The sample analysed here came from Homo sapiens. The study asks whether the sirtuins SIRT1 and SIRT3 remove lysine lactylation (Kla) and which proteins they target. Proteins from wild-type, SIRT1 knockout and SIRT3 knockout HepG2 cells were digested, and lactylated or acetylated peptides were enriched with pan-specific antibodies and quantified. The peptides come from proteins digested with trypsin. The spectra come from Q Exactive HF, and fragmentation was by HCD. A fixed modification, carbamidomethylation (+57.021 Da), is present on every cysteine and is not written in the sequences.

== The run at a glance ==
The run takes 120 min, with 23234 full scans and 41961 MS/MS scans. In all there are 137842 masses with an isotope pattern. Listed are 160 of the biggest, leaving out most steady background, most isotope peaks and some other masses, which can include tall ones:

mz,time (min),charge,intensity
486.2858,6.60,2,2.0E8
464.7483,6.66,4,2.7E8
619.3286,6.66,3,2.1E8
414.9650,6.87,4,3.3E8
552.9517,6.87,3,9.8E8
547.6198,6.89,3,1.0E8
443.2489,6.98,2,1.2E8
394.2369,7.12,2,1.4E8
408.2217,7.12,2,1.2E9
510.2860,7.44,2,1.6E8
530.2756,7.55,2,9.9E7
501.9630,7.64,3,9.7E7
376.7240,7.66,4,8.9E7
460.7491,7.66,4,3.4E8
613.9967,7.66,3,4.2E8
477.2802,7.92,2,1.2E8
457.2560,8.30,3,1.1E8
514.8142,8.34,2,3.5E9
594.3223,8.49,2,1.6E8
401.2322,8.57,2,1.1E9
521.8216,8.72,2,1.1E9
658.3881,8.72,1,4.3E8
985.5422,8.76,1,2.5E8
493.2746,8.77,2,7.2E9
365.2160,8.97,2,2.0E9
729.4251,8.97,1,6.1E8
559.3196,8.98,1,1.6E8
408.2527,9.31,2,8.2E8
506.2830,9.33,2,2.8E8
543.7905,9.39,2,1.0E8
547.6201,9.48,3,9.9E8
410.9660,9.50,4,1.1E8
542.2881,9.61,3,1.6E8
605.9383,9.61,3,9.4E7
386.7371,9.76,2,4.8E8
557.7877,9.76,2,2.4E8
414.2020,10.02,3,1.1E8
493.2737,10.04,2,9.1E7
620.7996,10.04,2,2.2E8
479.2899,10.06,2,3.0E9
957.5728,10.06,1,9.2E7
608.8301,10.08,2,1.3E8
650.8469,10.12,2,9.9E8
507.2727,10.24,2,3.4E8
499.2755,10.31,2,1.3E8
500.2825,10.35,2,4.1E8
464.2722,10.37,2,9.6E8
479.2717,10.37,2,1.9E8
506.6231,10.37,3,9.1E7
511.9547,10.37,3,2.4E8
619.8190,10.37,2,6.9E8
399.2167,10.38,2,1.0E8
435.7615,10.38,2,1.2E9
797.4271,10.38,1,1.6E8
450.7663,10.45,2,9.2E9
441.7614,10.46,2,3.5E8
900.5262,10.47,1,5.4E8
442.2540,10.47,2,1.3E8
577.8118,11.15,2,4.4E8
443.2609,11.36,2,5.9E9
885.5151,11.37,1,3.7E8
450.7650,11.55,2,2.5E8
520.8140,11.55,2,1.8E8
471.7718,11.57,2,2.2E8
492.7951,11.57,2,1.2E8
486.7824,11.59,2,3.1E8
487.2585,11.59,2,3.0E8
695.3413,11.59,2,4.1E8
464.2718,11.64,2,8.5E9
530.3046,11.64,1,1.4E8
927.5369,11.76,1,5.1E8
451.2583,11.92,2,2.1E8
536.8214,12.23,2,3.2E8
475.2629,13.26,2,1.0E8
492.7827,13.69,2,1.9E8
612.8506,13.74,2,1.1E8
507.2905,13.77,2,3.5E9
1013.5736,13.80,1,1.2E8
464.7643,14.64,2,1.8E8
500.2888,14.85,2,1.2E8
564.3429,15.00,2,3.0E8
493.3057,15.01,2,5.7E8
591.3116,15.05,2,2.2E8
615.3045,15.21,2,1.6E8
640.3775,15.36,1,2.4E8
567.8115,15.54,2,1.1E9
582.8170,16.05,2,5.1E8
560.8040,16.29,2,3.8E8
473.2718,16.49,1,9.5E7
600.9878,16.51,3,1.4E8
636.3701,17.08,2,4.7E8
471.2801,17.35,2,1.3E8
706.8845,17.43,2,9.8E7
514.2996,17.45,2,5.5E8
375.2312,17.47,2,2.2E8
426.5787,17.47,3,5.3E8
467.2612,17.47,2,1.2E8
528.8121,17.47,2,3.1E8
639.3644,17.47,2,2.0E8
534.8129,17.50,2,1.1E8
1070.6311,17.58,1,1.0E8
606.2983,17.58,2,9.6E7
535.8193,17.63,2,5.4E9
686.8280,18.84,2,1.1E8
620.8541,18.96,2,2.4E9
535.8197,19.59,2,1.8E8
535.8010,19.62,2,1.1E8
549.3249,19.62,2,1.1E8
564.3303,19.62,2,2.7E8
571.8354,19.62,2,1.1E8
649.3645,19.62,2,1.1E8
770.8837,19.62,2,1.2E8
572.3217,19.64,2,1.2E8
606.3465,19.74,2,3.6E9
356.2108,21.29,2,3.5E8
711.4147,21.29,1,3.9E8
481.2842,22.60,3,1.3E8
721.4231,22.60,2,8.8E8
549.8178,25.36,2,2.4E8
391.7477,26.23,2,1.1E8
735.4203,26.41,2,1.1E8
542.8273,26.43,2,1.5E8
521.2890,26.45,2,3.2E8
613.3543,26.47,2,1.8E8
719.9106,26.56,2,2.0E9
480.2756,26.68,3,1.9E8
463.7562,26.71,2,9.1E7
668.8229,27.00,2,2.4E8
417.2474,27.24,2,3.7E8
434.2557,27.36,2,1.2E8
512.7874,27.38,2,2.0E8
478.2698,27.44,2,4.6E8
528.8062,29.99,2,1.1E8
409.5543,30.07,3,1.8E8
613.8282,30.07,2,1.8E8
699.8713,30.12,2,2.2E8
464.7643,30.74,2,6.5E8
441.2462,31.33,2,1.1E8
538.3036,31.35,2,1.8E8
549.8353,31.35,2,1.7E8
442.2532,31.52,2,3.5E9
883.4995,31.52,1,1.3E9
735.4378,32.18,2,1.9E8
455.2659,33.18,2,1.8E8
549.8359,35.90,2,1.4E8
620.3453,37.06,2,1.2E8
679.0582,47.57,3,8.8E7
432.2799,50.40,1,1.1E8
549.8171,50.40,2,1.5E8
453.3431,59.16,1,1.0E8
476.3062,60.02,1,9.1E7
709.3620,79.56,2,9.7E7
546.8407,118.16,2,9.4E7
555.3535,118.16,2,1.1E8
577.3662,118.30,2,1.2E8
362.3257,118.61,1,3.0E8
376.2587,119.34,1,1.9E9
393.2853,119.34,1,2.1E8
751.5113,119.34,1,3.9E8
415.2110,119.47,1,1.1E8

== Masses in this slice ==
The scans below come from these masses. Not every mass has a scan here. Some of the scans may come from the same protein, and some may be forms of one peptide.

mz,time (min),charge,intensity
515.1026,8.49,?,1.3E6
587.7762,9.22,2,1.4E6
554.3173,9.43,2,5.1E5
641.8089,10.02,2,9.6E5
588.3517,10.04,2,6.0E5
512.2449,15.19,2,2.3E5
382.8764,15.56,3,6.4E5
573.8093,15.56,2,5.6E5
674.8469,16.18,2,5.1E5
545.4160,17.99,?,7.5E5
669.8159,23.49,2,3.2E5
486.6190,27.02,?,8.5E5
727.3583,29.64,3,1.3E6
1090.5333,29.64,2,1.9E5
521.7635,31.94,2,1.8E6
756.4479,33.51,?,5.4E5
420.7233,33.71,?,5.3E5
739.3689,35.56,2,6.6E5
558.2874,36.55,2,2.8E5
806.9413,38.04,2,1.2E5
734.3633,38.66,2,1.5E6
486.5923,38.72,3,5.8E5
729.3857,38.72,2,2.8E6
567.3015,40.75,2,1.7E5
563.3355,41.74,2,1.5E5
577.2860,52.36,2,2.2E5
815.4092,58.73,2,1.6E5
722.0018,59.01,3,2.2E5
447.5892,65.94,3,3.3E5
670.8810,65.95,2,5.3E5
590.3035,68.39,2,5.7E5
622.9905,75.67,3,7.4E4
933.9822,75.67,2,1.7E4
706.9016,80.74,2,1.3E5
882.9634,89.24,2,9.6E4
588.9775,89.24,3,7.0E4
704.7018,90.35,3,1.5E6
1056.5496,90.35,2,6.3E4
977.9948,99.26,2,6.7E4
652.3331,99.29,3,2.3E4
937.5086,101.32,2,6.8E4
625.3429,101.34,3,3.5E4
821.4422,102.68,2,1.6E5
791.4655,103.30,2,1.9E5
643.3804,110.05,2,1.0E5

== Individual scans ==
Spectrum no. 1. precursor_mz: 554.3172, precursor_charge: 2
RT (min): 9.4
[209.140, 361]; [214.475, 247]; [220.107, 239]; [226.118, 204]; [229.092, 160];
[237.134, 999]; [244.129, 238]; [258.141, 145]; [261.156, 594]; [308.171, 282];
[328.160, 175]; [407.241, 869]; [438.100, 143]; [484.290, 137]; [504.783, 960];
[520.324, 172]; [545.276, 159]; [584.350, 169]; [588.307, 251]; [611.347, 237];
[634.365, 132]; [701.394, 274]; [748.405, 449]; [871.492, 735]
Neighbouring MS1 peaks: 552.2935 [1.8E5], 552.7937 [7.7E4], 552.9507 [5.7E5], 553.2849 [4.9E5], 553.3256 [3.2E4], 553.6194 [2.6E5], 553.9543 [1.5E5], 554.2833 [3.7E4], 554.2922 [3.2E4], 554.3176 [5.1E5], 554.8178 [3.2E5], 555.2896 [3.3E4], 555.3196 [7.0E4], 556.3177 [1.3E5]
Marked peaks:
237.134  b(2)
504.783  y(8)^2+
407.241  b(3)
871.492  y(7)
261.156  y(2)
748.405  b(6)
209.140  a(2)
308.171  internal-HK(ac)
701.394  y(6)
588.307  y(5)
244.129  y(2)-NH3
328.160  internal-NNV
520.324  b(4)
229.092  internal-NN
634.365  b(5)
Top hit: VHK(ac)INNVNK (0.99)
Source protein: Alpha-actinin-4 (ACTN4, O43707)

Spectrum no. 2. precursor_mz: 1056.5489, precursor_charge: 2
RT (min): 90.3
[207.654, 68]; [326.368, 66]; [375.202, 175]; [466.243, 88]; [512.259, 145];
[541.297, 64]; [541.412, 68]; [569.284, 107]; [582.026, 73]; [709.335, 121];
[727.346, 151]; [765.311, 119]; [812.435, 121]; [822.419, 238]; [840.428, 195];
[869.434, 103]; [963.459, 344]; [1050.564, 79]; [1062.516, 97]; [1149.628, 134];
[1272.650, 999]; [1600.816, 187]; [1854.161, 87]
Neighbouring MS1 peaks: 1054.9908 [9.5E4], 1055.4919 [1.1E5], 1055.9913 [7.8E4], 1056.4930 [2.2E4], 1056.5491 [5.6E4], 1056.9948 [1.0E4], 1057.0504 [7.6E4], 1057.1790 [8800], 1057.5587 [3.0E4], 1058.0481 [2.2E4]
Marked peaks:
1272.650  y(11)
963.459  y(8)
822.419  b(8)-H2O
840.428  b(8)
1600.816  y(15)
375.202  b(3)
727.346  b(7)
512.259  b(4)
1149.628  b(11)
812.435  a(8)
709.335  b(7)-H2O
569.284  b(5)
869.434  y(16)^2+
1062.516  y(9)
1050.564  b(10)
Top hit: FGK(ac)HGGTIPIVPTAEFQDR (0.85)
Source protein: Glutamate dehydrogenase 1, mitochondrial (GLUD1, P00367)

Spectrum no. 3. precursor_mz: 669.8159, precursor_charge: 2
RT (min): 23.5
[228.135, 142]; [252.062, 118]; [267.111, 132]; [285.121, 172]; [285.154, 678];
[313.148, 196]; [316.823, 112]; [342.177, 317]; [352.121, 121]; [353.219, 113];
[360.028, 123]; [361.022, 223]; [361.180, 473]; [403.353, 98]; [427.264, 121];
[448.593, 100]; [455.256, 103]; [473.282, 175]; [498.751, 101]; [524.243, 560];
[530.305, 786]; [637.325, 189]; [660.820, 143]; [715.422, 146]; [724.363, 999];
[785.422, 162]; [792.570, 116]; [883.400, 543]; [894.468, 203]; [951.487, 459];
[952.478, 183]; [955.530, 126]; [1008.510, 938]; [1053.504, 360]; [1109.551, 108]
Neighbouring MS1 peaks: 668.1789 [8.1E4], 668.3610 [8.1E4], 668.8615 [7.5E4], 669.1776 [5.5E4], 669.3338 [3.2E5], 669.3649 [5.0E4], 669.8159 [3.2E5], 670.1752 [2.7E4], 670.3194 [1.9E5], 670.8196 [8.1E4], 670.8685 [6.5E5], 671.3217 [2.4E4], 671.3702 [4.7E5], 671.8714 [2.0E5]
Marked peaks:
724.363  y(6)
1008.510  y(9)
285.154  internal-GGK(ac)
524.243  y(4)
361.180  y(3)
951.487  y(8)
894.468  y(7)
637.325  y(5)
660.820  precursor-H2O^2+
228.135  internal-GK(ac)
1109.551  y(10)
Top hit: GDGTGGK(ac)SIYGER (0.99)
Source protein: Peptidyl-prolyl cis-trans isomerase B (PPIB, P23284)

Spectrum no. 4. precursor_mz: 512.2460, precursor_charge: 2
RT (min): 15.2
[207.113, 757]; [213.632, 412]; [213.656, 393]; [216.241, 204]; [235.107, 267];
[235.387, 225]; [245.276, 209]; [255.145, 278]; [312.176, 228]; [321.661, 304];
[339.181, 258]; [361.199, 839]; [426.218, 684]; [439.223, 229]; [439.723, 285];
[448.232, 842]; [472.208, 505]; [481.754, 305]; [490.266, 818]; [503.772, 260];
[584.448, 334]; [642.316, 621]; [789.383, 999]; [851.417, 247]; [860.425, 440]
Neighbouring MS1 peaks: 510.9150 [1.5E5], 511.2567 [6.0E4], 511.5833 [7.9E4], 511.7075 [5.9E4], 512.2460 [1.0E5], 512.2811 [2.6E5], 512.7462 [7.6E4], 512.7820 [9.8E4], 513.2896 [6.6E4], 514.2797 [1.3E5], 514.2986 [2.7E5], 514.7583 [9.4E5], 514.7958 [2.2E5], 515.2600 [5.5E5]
Marked peaks:
789.383  y(5)
207.113  a(2)
642.316  y(4)
472.208  y(3)
860.425  y(6)
321.661  y(4)^2+
235.107  b(2)
312.176  y(2)
Top hit: YAFK(ac)CHR (0.99)
Source protein: Mitotic checkpoint protein BUB3 (BUB3, O43684)

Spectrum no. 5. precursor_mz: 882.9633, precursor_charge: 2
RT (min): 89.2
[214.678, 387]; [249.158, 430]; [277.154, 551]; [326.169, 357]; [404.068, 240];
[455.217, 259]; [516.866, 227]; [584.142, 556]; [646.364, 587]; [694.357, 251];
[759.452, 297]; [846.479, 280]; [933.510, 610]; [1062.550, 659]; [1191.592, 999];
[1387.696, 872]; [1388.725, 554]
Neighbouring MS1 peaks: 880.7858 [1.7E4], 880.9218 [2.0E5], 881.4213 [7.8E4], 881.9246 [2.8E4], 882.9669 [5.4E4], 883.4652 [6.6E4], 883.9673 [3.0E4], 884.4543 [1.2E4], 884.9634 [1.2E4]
Marked peaks:
1191.592  y(10)
1387.696  y(12)
1062.550  y(9)
933.510  y(8)
646.364  y(5)
277.154  b(2)
249.158  a(2)
326.169  internal-PVE
759.452  y(6)
846.479  y(7)
694.357  y(12)^2+
Top hit: IYTPVEESSIGK(ac)FPR (0.99)
Source protein: Anaphase-promoting complex subunit 10 (ANAPC10, Q9UM13)

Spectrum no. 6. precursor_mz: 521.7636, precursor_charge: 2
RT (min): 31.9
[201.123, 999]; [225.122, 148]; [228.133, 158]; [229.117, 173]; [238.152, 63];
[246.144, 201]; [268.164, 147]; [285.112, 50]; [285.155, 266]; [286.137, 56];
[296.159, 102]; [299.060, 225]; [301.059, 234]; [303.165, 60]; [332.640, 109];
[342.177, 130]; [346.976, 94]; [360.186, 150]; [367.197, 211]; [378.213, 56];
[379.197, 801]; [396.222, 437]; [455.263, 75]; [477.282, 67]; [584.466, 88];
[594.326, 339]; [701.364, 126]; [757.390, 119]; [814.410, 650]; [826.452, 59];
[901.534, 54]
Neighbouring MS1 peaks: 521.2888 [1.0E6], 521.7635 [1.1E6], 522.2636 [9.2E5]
Marked peaks:
201.123  a(2)
379.197  y(6)^2+
814.410  y(7)
594.326  y(5)
285.155  internal-GK(ac)G
367.197  y(3)
229.117  b(2)
228.133  internal-GK(ac)
757.390  y(6)
286.137  b(3)
Top hit: DLGYGK(ac)GYK (0.95)
Source protein: ATPase WRNIP1 (WRNIP1, Q96S55)

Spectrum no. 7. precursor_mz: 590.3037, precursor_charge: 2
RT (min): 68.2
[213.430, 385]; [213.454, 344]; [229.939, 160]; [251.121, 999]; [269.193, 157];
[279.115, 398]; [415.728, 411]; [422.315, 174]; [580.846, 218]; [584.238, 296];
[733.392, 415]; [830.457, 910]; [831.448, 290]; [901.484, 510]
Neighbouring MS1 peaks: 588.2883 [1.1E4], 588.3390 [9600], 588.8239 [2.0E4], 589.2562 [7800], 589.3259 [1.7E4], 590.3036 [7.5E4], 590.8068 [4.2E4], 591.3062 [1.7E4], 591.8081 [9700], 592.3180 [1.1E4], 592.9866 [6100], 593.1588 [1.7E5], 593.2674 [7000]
Marked peaks:
251.121  a(2)
830.457  y(6)
901.484  y(7)
733.392  y(5)
415.728  y(6)^2+
279.115  b(2)
Top hit: MFAPTK(ac)TWR (0.90)
Source protein: Large ribosomal subunit protein uL4 (RPL4, P36578)

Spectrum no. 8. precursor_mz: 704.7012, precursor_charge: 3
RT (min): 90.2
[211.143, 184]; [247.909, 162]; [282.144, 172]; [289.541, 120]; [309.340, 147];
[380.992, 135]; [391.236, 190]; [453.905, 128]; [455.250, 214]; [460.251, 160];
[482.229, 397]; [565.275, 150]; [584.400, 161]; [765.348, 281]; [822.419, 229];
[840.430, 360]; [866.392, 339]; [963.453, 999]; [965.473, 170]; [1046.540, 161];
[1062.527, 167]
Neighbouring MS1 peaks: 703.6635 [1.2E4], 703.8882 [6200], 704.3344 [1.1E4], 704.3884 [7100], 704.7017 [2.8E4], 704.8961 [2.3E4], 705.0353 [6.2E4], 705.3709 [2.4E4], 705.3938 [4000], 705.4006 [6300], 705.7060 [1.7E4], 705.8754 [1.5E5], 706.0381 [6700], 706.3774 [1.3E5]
Same neutral mass as scan 2, at another charge and at about the same time. The peaks in common include scan 2's b(8), y(8) and y(9).
Marked peaks:
963.453  y(8)
482.229  y(8)^2+
840.430  b(8)
866.392  y(7)
765.348  y(6)
822.419  b(8)-H2O
211.143  internal-IP
1062.527  y(9)
460.251  b(9)-H2O^2+
565.275  y(4)
Top hit: FGK(ac)HGGTIPIVPTAEFQDR (0.85); or (ac)-FGKHGGTIPIVPTAEFQDR (0.05)
Source protein: Glutamate dehydrogenase 1, mitochondrial (GLUD1, P00367)

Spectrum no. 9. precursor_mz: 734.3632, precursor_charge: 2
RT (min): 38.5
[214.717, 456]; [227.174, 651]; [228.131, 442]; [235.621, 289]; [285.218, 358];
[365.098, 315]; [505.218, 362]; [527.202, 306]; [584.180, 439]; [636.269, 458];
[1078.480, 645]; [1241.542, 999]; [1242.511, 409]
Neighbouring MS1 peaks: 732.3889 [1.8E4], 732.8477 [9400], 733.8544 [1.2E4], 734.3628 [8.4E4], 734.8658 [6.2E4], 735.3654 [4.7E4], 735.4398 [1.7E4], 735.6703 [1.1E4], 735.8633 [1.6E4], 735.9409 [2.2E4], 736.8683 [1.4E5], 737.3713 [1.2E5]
Marked peaks:
1241.542  y(10)
227.174  b(2)
1078.480  y(9)
636.269  y(5)
228.131  internal-GK(ac)
505.218  y(4)
Top hit: LIYSGK(ac)QMNDEK (0.90)
Source protein: Ubiquitin-like protein NEDD8 (NEDD8, Q15843)

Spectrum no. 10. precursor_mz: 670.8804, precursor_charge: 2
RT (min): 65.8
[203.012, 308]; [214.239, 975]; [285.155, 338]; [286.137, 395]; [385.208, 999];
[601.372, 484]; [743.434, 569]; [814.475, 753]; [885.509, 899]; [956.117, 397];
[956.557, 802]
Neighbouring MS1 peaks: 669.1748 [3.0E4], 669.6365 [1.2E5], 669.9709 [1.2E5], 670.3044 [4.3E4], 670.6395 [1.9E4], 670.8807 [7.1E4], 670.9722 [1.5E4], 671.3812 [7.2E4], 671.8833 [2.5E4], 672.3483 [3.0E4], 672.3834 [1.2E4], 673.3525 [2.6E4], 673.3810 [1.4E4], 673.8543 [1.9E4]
Marked peaks:
385.208  b(3)
885.509  y(10)
956.557  y(11)
814.475  y(9)
743.434  y(8)
601.372  y(6)
286.137  internal-DK(ac)
285.155  internal-AAAA
Top hit: VDK(ac)AAAAAAALQAK (0.90)
Source protein: Large ribosomal subunit protein uL4 (RPL4, P36578)

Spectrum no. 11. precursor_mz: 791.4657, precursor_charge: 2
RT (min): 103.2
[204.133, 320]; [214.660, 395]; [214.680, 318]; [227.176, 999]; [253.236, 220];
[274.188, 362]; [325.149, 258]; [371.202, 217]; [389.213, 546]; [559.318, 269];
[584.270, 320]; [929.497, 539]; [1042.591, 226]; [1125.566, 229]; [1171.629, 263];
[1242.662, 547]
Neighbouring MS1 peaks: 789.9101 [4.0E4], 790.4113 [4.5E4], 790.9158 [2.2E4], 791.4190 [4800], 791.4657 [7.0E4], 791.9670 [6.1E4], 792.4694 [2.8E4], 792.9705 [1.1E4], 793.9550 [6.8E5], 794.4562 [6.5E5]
Marked peaks:
227.176  b(2)
1242.662  y(11)
389.213  y(4)
929.497  y(8)
204.133  y(2)
559.318  y(5)
1171.629  y(10)
1042.591  y(9)
371.202  y(4)-H2O
Top hit: ILLAELEQLK(ac)GQGK (0.99)
Source protein: Vimentin (VIM, P08670)

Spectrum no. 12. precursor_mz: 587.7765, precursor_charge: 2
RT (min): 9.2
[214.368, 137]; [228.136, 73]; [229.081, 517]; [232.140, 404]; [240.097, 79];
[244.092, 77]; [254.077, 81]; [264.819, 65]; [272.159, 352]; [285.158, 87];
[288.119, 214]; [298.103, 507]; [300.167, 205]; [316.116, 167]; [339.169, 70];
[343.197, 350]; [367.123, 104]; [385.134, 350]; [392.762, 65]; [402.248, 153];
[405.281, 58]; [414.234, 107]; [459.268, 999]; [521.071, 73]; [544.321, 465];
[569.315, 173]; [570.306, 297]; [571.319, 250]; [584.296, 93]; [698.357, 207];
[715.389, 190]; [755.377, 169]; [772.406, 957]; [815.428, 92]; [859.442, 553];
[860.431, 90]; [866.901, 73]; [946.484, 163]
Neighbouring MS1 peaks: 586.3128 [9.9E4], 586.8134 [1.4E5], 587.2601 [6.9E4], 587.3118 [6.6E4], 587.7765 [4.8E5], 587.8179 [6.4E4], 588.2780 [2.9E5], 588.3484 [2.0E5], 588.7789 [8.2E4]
Marked peaks:
459.268  y(4)
772.406  y(7)
859.442  y(8)
229.081  b(2)
298.103  b(3)-H2O
232.140  y(2)
385.134  b(4)-H2O
570.306  y(5)-NH3
288.119  a(3)
698.357  y(6)-NH3
715.389  y(6)
755.377  y(7)-NH3
316.116  b(3)
946.484  y(9)
402.248  y(3)
285.158  internal-GK(ac)G
228.136  internal-GK(ac)
Top hit: (ac)-ADSSGQQGK(ac)GR (0.99)
Source protein: Cysteine--tRNA ligase, cytoplasmic (CARS1, P49589)

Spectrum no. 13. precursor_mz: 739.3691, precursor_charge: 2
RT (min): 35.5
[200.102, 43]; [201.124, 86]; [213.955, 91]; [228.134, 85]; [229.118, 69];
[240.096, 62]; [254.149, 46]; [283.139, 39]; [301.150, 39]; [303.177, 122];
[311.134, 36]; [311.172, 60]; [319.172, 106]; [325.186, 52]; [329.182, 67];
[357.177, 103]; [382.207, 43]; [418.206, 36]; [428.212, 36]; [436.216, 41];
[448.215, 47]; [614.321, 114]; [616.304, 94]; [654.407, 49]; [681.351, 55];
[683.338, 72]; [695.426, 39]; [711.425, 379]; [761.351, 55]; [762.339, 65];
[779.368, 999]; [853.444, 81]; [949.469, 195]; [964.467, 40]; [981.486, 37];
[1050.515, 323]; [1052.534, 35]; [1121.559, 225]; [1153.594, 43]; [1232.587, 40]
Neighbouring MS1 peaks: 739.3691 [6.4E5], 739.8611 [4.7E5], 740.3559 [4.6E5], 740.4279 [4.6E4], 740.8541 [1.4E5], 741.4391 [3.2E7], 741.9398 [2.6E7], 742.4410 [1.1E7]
Marked peaks:
779.368  y(7)
1050.515  y(9)
1121.559  y(10)
949.469  y(8)
319.172  y(3)
357.177  b(3)
616.304  y(11)-H2O^2+
201.124  a(2)
229.118  b(2)
329.182  a(3)
762.339  y(7)-NH3
761.351  y(7)-H2O
681.351  b(6)-H2O
448.215  y(4)
200.102  internal-QA
1232.587  y(11)-NH3
283.139  internal-QAT-H2O
301.150  internal-QAT
428.212  b(4)
Top hit: VEQATK(ac)PSFESGR (0.99)
Source protein: RNA-binding motif protein, X chromosome (RBMX, P38159)

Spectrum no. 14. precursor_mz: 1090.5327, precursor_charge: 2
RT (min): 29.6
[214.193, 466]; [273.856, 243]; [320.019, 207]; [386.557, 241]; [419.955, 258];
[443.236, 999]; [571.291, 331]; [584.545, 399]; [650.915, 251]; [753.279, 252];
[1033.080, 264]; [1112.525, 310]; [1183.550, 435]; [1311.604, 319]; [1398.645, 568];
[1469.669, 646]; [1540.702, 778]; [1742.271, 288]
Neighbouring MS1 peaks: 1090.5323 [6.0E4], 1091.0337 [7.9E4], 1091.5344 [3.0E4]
Marked peaks:
443.236  y(5)
1540.702  y(22)
1469.669  y(21)
1398.645  y(20)
1183.550  y(17)
571.291  y(7)
1311.604  y(19)
1112.525  y(16)
Top hit: GK(ac)GAAAAAAASGAAGGGGGGAGAGAPGGGR (0.90)
Source protein: Integrator complex subunit 3 (INTS3, Q68E01)

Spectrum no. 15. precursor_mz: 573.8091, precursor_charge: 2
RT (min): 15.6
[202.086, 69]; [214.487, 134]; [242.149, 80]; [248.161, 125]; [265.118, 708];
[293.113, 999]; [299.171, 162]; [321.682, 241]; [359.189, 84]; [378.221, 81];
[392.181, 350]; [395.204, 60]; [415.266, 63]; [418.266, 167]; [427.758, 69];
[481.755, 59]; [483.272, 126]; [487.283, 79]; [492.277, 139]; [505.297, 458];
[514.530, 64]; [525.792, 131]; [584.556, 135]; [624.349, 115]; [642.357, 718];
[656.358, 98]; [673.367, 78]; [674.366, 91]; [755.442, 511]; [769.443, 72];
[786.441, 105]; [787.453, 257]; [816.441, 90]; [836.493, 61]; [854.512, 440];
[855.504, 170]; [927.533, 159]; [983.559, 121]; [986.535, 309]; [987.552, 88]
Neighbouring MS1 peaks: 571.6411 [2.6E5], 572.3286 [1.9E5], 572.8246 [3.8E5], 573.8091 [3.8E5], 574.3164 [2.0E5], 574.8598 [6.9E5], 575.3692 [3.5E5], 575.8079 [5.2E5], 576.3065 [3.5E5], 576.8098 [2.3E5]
Marked peaks:
293.113  b(2)
642.357  y(5)
265.118  a(2)
755.442  y(6)
505.297  y(4)
854.512  y(7)
392.181  b(3)
321.682  y(5)^2+
418.266  y(3)
492.277  y(8)^2+
483.272  y(8)-H2O^2+
248.161  y(2)
983.559  y(8)
624.349  y(5)-H2O
378.221  y(6)^2+
487.283  y(4)-H2O
427.758  y(7)^2+
836.493  y(7)-H2O
395.204  internal-HSK(ac)
Top hit: YEVIHSK(ac)TK (0.98)
Source protein: PHD finger protein 3 (PHF3, Q92576)

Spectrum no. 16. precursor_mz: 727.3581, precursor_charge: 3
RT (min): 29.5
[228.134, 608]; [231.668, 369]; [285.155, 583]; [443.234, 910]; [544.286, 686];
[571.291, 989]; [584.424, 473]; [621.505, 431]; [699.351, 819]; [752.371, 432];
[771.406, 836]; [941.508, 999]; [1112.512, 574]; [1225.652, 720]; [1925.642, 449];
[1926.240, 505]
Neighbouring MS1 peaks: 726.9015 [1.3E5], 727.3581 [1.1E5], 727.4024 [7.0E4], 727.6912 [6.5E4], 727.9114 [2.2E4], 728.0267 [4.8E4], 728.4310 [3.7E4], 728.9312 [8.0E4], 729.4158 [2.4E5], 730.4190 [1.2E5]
The same neutral mass as scan 14, at another charge and at about the same time. Shared peaks include scan 14's y(5), y(7) and y(16).
Marked peaks:
571.291  y(7)
443.234  y(5)
699.351  y(9)
228.134  b(2)
285.155  b(3)
1112.512  y(16)
Top hit: GK(ac)GAAAAAAASGAAGGGGGGAGAGAPGGGR (0.55)
Source protein: Integrator complex subunit 3 (INTS3, Q68E01), if the peptide is right

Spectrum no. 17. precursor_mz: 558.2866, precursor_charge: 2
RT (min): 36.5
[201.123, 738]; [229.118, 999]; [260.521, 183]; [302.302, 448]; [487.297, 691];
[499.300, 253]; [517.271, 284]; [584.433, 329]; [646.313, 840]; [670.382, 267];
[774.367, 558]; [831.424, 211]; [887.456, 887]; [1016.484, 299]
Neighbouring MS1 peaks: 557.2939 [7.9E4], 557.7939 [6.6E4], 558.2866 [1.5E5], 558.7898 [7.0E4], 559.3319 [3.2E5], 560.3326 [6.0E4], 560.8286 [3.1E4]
Marked peaks:
229.118  b(2)
887.456  y(7)
646.313  y(5)
201.123  a(2)
774.367  y(6)
1016.484  y(8)
517.271  y(4)
Top hit: VELQELNDR (0.99)
Source protein: Vimentin (VIM, P08670) (or a close relative)

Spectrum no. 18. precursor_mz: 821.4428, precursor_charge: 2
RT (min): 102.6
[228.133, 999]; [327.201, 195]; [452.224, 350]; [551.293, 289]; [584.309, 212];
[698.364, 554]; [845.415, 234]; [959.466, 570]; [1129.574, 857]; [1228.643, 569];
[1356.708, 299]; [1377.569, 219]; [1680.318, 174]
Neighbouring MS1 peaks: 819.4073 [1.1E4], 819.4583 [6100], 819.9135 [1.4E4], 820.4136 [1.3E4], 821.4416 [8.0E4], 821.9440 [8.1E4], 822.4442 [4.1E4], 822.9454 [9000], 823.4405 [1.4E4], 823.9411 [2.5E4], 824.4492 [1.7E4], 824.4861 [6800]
Marked peaks:
228.133  internal-VQ
1129.574  y(8)
959.466  y(7)
1228.643  y(9)
698.364  y(5)
452.224  y(3)
1356.708  y(10)
551.293  y(4)
845.415  y(6)
327.201  internal-VVQ
Top hit: SVVQVK(ac)NFFVNYR (0.99)
Source protein: REST corepressor 1 (RCOR1, Q9UKL0)

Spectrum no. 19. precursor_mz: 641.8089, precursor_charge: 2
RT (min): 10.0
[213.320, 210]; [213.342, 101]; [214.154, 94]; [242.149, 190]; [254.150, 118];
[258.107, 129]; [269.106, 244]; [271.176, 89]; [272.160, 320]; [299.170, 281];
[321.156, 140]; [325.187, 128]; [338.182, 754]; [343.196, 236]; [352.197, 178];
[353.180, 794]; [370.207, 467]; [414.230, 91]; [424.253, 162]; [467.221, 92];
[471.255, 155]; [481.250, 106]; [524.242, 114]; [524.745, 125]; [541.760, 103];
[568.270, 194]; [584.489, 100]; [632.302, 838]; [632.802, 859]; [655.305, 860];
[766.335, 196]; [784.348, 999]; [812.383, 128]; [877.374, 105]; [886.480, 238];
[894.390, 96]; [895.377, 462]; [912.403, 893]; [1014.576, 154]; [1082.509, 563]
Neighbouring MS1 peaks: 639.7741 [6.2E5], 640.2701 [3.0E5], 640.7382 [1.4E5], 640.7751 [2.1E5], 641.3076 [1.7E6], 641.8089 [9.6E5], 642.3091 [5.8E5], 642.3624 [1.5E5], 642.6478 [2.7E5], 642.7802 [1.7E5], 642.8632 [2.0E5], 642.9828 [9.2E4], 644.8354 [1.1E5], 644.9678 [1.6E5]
Marked peaks:
784.348  y(6)
912.403  y(7)
655.305  y(5)
632.802  precursor-NH3^2+
632.302  precursor-H2O^2+
353.180  b(3)-NH3
338.182  y(2)
1082.509  y(8)
370.207  b(3)
895.377  y(7)-NH3
299.170  internal-K(ac)Q
766.335  y(6)-H2O
568.270  y(4)
242.149  internal-AK(ac)
352.197  b(3)-H2O
321.156  y(2)-NH3
258.107  internal-QE
541.760  y(8)^2+
894.390  y(7)-H2O
214.154  internal-AK(ac)-CO
467.221  y(3)
271.176  internal-K(ac)Q-CO
Top hit: QAK(ac)QESTEYR picked at isotope +1 (0.99)
Source protein: Vimentin (VIM, P08670)

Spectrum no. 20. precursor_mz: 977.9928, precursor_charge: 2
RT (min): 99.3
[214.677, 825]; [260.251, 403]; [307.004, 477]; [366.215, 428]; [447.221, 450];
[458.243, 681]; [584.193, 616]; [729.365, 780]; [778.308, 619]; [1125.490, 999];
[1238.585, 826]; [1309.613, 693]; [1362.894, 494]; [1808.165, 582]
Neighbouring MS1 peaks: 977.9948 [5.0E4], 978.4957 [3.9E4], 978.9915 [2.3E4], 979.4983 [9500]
Marked peaks:
1125.490  y(10)
1238.585  y(11)
1309.613  y(12)
458.243  b(4)-H2O
778.308  y(7)
447.221  y(4)
Top hit: FGTK(ac)GLAITFVSDENDAK (0.90)
Source protein: Spliceosome RNA helicase DDX39B (DDX39B, Q13838) (or a close relative)

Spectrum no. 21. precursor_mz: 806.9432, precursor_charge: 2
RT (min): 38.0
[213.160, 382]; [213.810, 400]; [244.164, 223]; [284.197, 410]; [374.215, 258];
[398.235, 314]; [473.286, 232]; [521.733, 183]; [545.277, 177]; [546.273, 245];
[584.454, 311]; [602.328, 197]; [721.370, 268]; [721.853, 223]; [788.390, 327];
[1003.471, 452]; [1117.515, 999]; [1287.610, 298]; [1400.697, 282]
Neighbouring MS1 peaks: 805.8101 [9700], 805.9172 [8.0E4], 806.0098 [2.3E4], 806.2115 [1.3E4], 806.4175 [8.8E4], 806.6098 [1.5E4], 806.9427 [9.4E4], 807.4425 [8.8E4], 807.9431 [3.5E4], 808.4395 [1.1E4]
Marked peaks:
1117.515  y(10)
1003.471  y(9)
284.197  internal-LK(ac)
213.160  b(2)
788.390  y(7)
1287.610  y(11)
1400.697  y(12)
374.215  y(3)
473.286  y(4)
602.328  y(5)
Top hit: VILK(ac)NSQGEEVAQR (0.90)
Source protein: Lamin-B1 (LMNB1, P20700)

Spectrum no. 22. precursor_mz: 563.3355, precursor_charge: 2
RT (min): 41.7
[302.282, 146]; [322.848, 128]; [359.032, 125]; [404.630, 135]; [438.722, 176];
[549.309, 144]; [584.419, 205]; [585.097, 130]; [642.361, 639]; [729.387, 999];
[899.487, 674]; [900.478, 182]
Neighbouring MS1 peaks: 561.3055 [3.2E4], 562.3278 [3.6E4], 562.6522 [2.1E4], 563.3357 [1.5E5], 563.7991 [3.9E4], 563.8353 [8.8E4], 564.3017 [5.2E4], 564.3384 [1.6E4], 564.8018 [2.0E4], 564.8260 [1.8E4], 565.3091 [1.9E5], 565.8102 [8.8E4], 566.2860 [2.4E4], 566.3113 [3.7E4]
Marked peaks:
729.387  y(6)
899.487  y(7)
642.361  y(5)
Top hit: ILK(ac)SPEIQR (0.90)
Source protein: Large ribosomal subunit protein uL4 (RPL4, P36578)

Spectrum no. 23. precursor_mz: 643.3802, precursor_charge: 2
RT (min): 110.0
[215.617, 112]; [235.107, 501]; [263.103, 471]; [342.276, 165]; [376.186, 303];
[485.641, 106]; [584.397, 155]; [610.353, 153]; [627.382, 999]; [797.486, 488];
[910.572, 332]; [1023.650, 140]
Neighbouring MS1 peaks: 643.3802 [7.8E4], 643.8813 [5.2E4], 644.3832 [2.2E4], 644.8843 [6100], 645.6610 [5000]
Marked peaks:
627.382  y(5)
235.107  a(2)
797.486  y(6)
263.103  b(2)
910.572  y(7)
376.186  b(3)
610.353  y(5)-NH3
1023.650  y(8)
Top hit: DFLLK(ac)PELLR (0.90)
Source protein: Spliceosome RNA helicase DDX39B (DDX39B, Q13838) (or a close relative)

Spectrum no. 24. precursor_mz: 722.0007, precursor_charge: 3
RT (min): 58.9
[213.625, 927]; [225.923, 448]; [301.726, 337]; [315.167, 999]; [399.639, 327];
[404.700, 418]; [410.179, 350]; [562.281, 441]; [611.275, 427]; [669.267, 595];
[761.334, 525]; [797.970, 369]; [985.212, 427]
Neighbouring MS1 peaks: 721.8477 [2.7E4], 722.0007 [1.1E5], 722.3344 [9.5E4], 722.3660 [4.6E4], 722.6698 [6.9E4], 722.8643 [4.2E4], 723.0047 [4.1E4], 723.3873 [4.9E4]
Marked peaks:
315.167  b(3)
669.267  y(10)^2+
761.334  y(12)^2+
562.281  y(4)
Top hit: SGK(ac)QSIAIDDCTFHQCVR (0.60)
Source protein: AP-2 complex subunit mu (AP2M1, Q96CW1), if the peptide is right

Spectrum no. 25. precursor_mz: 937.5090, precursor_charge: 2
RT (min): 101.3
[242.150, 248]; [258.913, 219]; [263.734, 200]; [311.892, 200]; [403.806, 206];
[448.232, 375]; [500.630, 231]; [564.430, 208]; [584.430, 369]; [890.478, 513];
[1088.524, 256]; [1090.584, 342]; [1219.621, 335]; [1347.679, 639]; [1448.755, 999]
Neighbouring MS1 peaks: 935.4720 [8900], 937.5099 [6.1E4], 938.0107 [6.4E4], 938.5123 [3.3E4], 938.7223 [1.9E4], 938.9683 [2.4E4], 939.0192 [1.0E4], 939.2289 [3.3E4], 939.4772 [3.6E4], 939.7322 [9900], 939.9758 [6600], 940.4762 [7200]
Marked peaks:
1448.755  y(13)
1347.679  y(12)
890.478  y(7)
448.232  y(3)
1090.584  y(9)
1219.621  y(10)
242.150  internal-AK(ac)
Top hit: ALAK(ac)TGAESISLLELCR (0.85)
Source protein: Double-strand-break repair protein rad21 homolog (RAD21, O60216)

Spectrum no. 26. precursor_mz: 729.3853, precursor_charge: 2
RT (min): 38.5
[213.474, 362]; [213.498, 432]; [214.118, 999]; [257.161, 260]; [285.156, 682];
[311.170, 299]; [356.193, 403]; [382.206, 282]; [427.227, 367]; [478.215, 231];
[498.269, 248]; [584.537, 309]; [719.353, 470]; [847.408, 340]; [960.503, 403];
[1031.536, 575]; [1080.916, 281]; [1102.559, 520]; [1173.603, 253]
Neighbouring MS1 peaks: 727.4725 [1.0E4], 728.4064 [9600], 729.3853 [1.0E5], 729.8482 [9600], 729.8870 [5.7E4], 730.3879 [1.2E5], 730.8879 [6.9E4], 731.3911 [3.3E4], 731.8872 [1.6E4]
Marked peaks:
214.118  b(3)
285.156  b(4)
1031.536  y(9)
1102.559  y(10)
719.353  y(6)
960.503  y(8)
356.193  b(5)
427.227  b(6)
847.408  y(7)
257.161  a(4)
1173.603  y(11)
498.269  b(7)
478.215  y(4)
Top hit: AAAAAAALQAK(ac)SDEK (0.99)
Source protein: Large ribosomal subunit protein uL4 (RPL4, P36578)

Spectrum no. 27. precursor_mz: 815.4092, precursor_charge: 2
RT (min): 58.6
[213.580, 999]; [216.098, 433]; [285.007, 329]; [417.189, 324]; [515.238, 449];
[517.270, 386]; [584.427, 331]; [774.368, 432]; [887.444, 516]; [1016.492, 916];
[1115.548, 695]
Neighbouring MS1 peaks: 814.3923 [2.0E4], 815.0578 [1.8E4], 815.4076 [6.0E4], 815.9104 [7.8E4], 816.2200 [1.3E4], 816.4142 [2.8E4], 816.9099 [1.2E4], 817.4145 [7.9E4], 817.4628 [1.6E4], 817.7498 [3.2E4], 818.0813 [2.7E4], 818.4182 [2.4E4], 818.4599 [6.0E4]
Against scan 17, the neutral mass is about 514.25 Da heavier. Recurring here: that scan's y(4), y(6), y(7) and y(8).
Marked peaks:
1016.492  y(8)
1115.548  y(9)
887.444  y(7)
515.238  b(4)
216.098  b(2)
774.368  y(6)
517.270  y(4)
Top hit: TNEK(ac)VELQELNDR (0.99)
Source protein: Vimentin (VIM, P08670) (or a close relative)

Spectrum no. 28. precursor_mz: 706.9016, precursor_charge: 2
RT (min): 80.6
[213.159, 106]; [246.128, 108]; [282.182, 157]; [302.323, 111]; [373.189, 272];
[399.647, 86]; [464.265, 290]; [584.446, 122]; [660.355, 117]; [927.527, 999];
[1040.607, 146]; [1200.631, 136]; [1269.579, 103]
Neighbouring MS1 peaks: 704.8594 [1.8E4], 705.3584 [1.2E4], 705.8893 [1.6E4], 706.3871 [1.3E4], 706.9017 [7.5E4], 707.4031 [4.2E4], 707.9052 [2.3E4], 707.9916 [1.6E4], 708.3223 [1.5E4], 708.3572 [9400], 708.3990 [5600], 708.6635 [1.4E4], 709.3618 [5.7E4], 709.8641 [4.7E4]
Marked peaks:
927.527  y(8)
464.265  y(8)^2+
373.189  b(3)
1040.607  y(9)
1200.631  y(10)
213.159  b(2)
Top hit: VICIPK(ac)SITPSR (0.90)
Source protein: Aldo-keto reductase family 1 member A1 (AKR1A1, P14550)

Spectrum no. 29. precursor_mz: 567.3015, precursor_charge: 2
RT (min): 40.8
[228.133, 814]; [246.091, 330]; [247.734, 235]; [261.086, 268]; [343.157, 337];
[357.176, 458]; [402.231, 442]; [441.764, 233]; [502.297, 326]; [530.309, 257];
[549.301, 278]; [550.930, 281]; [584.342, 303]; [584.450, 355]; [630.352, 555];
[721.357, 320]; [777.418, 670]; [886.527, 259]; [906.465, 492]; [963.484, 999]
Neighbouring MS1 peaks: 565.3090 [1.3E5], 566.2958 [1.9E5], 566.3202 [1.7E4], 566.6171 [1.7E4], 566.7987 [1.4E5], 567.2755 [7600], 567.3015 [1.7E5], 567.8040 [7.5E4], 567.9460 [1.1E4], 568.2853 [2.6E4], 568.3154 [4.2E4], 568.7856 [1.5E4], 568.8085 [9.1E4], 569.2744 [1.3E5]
Marked peaks:
963.484  y(8)
228.133  b(2)
777.418  y(6)
630.352  y(5)
906.465  y(7)
357.176  b(3)
502.297  y(4)
Top hit: K(ac)GEFQEVVR (0.99)
Source protein: Transducin beta-like protein 2 (TBL2, Q9Y4P3)

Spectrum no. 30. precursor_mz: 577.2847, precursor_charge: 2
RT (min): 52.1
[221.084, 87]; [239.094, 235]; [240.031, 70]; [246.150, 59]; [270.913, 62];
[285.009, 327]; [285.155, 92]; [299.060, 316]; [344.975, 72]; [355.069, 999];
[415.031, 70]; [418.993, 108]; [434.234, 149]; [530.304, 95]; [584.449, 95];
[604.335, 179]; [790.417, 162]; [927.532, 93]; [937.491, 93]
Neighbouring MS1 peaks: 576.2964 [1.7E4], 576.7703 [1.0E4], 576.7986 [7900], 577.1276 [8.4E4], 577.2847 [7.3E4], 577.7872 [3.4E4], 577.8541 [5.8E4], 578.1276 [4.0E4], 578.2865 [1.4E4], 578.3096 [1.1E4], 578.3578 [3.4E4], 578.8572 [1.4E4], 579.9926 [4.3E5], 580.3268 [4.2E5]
Marked peaks:
604.335  y(5)
790.417  y(6)
434.234  y(4)
937.491  y(7)
Top hit: DTFWK(ac)GTTR (0.99)
Source protein: Scaffold protein ILK (ILK, Q13418)

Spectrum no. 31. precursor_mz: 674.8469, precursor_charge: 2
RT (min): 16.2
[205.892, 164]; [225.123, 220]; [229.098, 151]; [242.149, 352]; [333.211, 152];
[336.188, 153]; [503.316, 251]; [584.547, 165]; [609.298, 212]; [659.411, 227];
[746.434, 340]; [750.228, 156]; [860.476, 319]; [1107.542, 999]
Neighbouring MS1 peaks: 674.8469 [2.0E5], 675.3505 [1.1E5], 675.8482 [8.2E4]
Marked peaks:
1107.542  y(10)
242.149  b(2)
746.434  y(7)
860.476  y(8)
503.316  y(4)
659.411  y(6)
225.123  b(2)-NH3
609.298  y(11)-H2O^2+
333.211  y(3)
Top hit: IQSCNSGVK(ac)SVK (0.98)
Source protein: PHD finger protein 3 (PHF3, Q92576)

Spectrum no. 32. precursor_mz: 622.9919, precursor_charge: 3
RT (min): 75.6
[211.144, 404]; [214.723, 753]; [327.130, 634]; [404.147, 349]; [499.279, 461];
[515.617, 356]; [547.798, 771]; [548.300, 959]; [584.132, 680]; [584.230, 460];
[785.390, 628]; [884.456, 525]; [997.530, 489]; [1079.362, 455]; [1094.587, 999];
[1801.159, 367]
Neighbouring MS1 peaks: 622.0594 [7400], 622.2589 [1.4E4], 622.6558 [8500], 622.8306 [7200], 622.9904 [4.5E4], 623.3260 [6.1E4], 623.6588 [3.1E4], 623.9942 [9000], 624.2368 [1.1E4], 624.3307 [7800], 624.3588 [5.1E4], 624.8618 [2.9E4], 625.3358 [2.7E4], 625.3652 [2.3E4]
Marked peaks:
1094.587  y(9)
548.300  y(9)^2+ isotope
547.798  y(9)^2+
327.130  b(3)-H2O
785.390  y(6)
884.456  y(7)
997.530  y(8)
499.279  y(8)^2+
211.144  internal-LP
Top hit: ETNLDSLPLVDTHSK(ac)R (0.90)
Source protein: Vimentin (VIM, P08670)

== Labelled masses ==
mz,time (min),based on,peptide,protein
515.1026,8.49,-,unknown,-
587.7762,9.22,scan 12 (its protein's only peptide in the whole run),(ac)-ADSSGQQGK(ac)GR,CARS1 (rests on one peptide)
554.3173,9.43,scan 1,VHK(ac)INNVNK,ACTN4
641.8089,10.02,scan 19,QAK(ac)QESTEYR picked at isotope +1,VIM
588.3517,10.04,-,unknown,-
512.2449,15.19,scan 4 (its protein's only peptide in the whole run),YAFK(ac)CHR,BUB3 (rests on one peptide)
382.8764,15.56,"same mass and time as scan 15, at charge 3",YEVIHSK(ac)TK,PHF3
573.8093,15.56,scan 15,YEVIHSK(ac)TK,PHF3
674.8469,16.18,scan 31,IQSCNSGVK(ac)SVK,PHF3
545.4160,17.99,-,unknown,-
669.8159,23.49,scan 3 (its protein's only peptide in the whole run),GDGTGGK(ac)SIYGER,PPIB (rests on one peptide)
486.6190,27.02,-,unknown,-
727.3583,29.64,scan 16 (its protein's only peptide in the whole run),GK(ac)GAAAAAAASGAAGGGGGGAGAGAPGGGR (uncertain),"INTS3, if the peptide is right (rests on one peptide)"
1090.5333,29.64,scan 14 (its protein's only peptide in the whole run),GK(ac)GAAAAAAASGAAGGGGGGAGAGAPGGGR,INTS3 (rests on one peptide)
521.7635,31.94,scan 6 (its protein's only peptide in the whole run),DLGYGK(ac)GYK,WRNIP1 (rests on one peptide)
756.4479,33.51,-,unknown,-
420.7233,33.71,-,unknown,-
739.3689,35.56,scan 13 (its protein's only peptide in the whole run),VEQATK(ac)PSFESGR,RBMX (rests on one peptide)
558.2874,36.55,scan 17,VELQELNDR,VIM (or a close relative)
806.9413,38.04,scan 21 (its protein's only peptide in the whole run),VILK(ac)NSQGEEVAQR,LMNB1 (rests on one peptide)
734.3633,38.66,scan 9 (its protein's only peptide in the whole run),LIYSGK(ac)QMNDEK,NEDD8 (rests on one peptide)
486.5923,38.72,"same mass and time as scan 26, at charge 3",AAAAAAALQAK(ac)SDEK,RPL4
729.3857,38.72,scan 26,AAAAAAALQAK(ac)SDEK,RPL4
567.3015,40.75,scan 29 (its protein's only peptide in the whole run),K(ac)GEFQEVVR,TBL2 (rests on one peptide)
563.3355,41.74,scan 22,ILK(ac)SPEIQR,RPL4
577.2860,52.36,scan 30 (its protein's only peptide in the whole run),DTFWK(ac)GTTR,ILK (rests on one peptide)
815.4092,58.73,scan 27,TNEK(ac)VELQELNDR,VIM (or a close relative)
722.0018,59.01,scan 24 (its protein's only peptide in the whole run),SGK(ac)QSIAIDDCTFHQCVR (uncertain),"AP2M1, if the peptide is right (rests on one peptide)"
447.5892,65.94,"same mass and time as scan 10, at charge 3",VDK(ac)AAAAAAALQAK,RPL4
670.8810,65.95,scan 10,VDK(ac)AAAAAAALQAK,RPL4
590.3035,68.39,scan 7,MFAPTK(ac)TWR,RPL4
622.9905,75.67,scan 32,ETNLDSLPLVDTHSK(ac)R,VIM
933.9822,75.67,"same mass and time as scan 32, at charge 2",ETNLDSLPLVDTHSK(ac)R,VIM
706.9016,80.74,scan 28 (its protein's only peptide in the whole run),VICIPK(ac)SITPSR,AKR1A1 (rests on one peptide)
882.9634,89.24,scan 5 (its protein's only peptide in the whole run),IYTPVEESSIGK(ac)FPR,ANAPC10 (rests on one peptide)
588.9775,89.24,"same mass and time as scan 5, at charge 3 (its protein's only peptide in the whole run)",IYTPVEESSIGK(ac)FPR,ANAPC10 (rests on one peptide)
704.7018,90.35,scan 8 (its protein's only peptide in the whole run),FGK(ac)HGGTIPIVPTAEFQDR (site uncertain),GLUD1 (rests on one peptide)
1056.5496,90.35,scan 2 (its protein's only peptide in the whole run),FGK(ac)HGGTIPIVPTAEFQDR,GLUD1 (rests on one peptide)
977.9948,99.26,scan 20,FGTK(ac)GLAITFVSDENDAK,DDX39B (or a close relative)
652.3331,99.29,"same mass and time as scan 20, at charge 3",FGTK(ac)GLAITFVSDENDAK,DDX39B (or a close relative)
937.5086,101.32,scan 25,ALAK(ac)TGAESISLLELCR,RAD21
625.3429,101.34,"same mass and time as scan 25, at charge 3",ALAK(ac)TGAESISLLELCR,RAD21
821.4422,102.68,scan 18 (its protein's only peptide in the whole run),SVVQVK(ac)NFFVNYR,RCOR1 (rests on one peptide)
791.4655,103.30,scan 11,ILLAELEQLK(ac)GQGK,VIM
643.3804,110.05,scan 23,DFLLK(ac)PELLR,DDX39B (or a close relative)

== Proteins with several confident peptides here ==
- Scans 7, 10, 22 and 26: 4 peptides of Large ribosomal subunit protein uL4 (RPL4, P36578). These scans cover residues 101-109, 292-300 and 351-368 of its 427 residues.
- Scans 11, 17, 19, 27 and 32: 5 peptides of Vimentin (VIM, P08670). These scans cover residues 101-113, 130-143, 311-320 and 425-440 of its 466 residues. 2 of the peptides could also come from a close relative.
- Scans 15 and 31: 2 peptides of PHD finger protein 3 (PHF3, Q92576). These scans cover residues 514-522 and 558-569 of its 2039 residues.
- Scans 20 and 23: 2 peptides of Spliceosome RNA helicase DDX39B (DDX39B, Q13838). These scans cover residues 49-58 and 381-398 of its 428 residues. Each could also come from a close relative.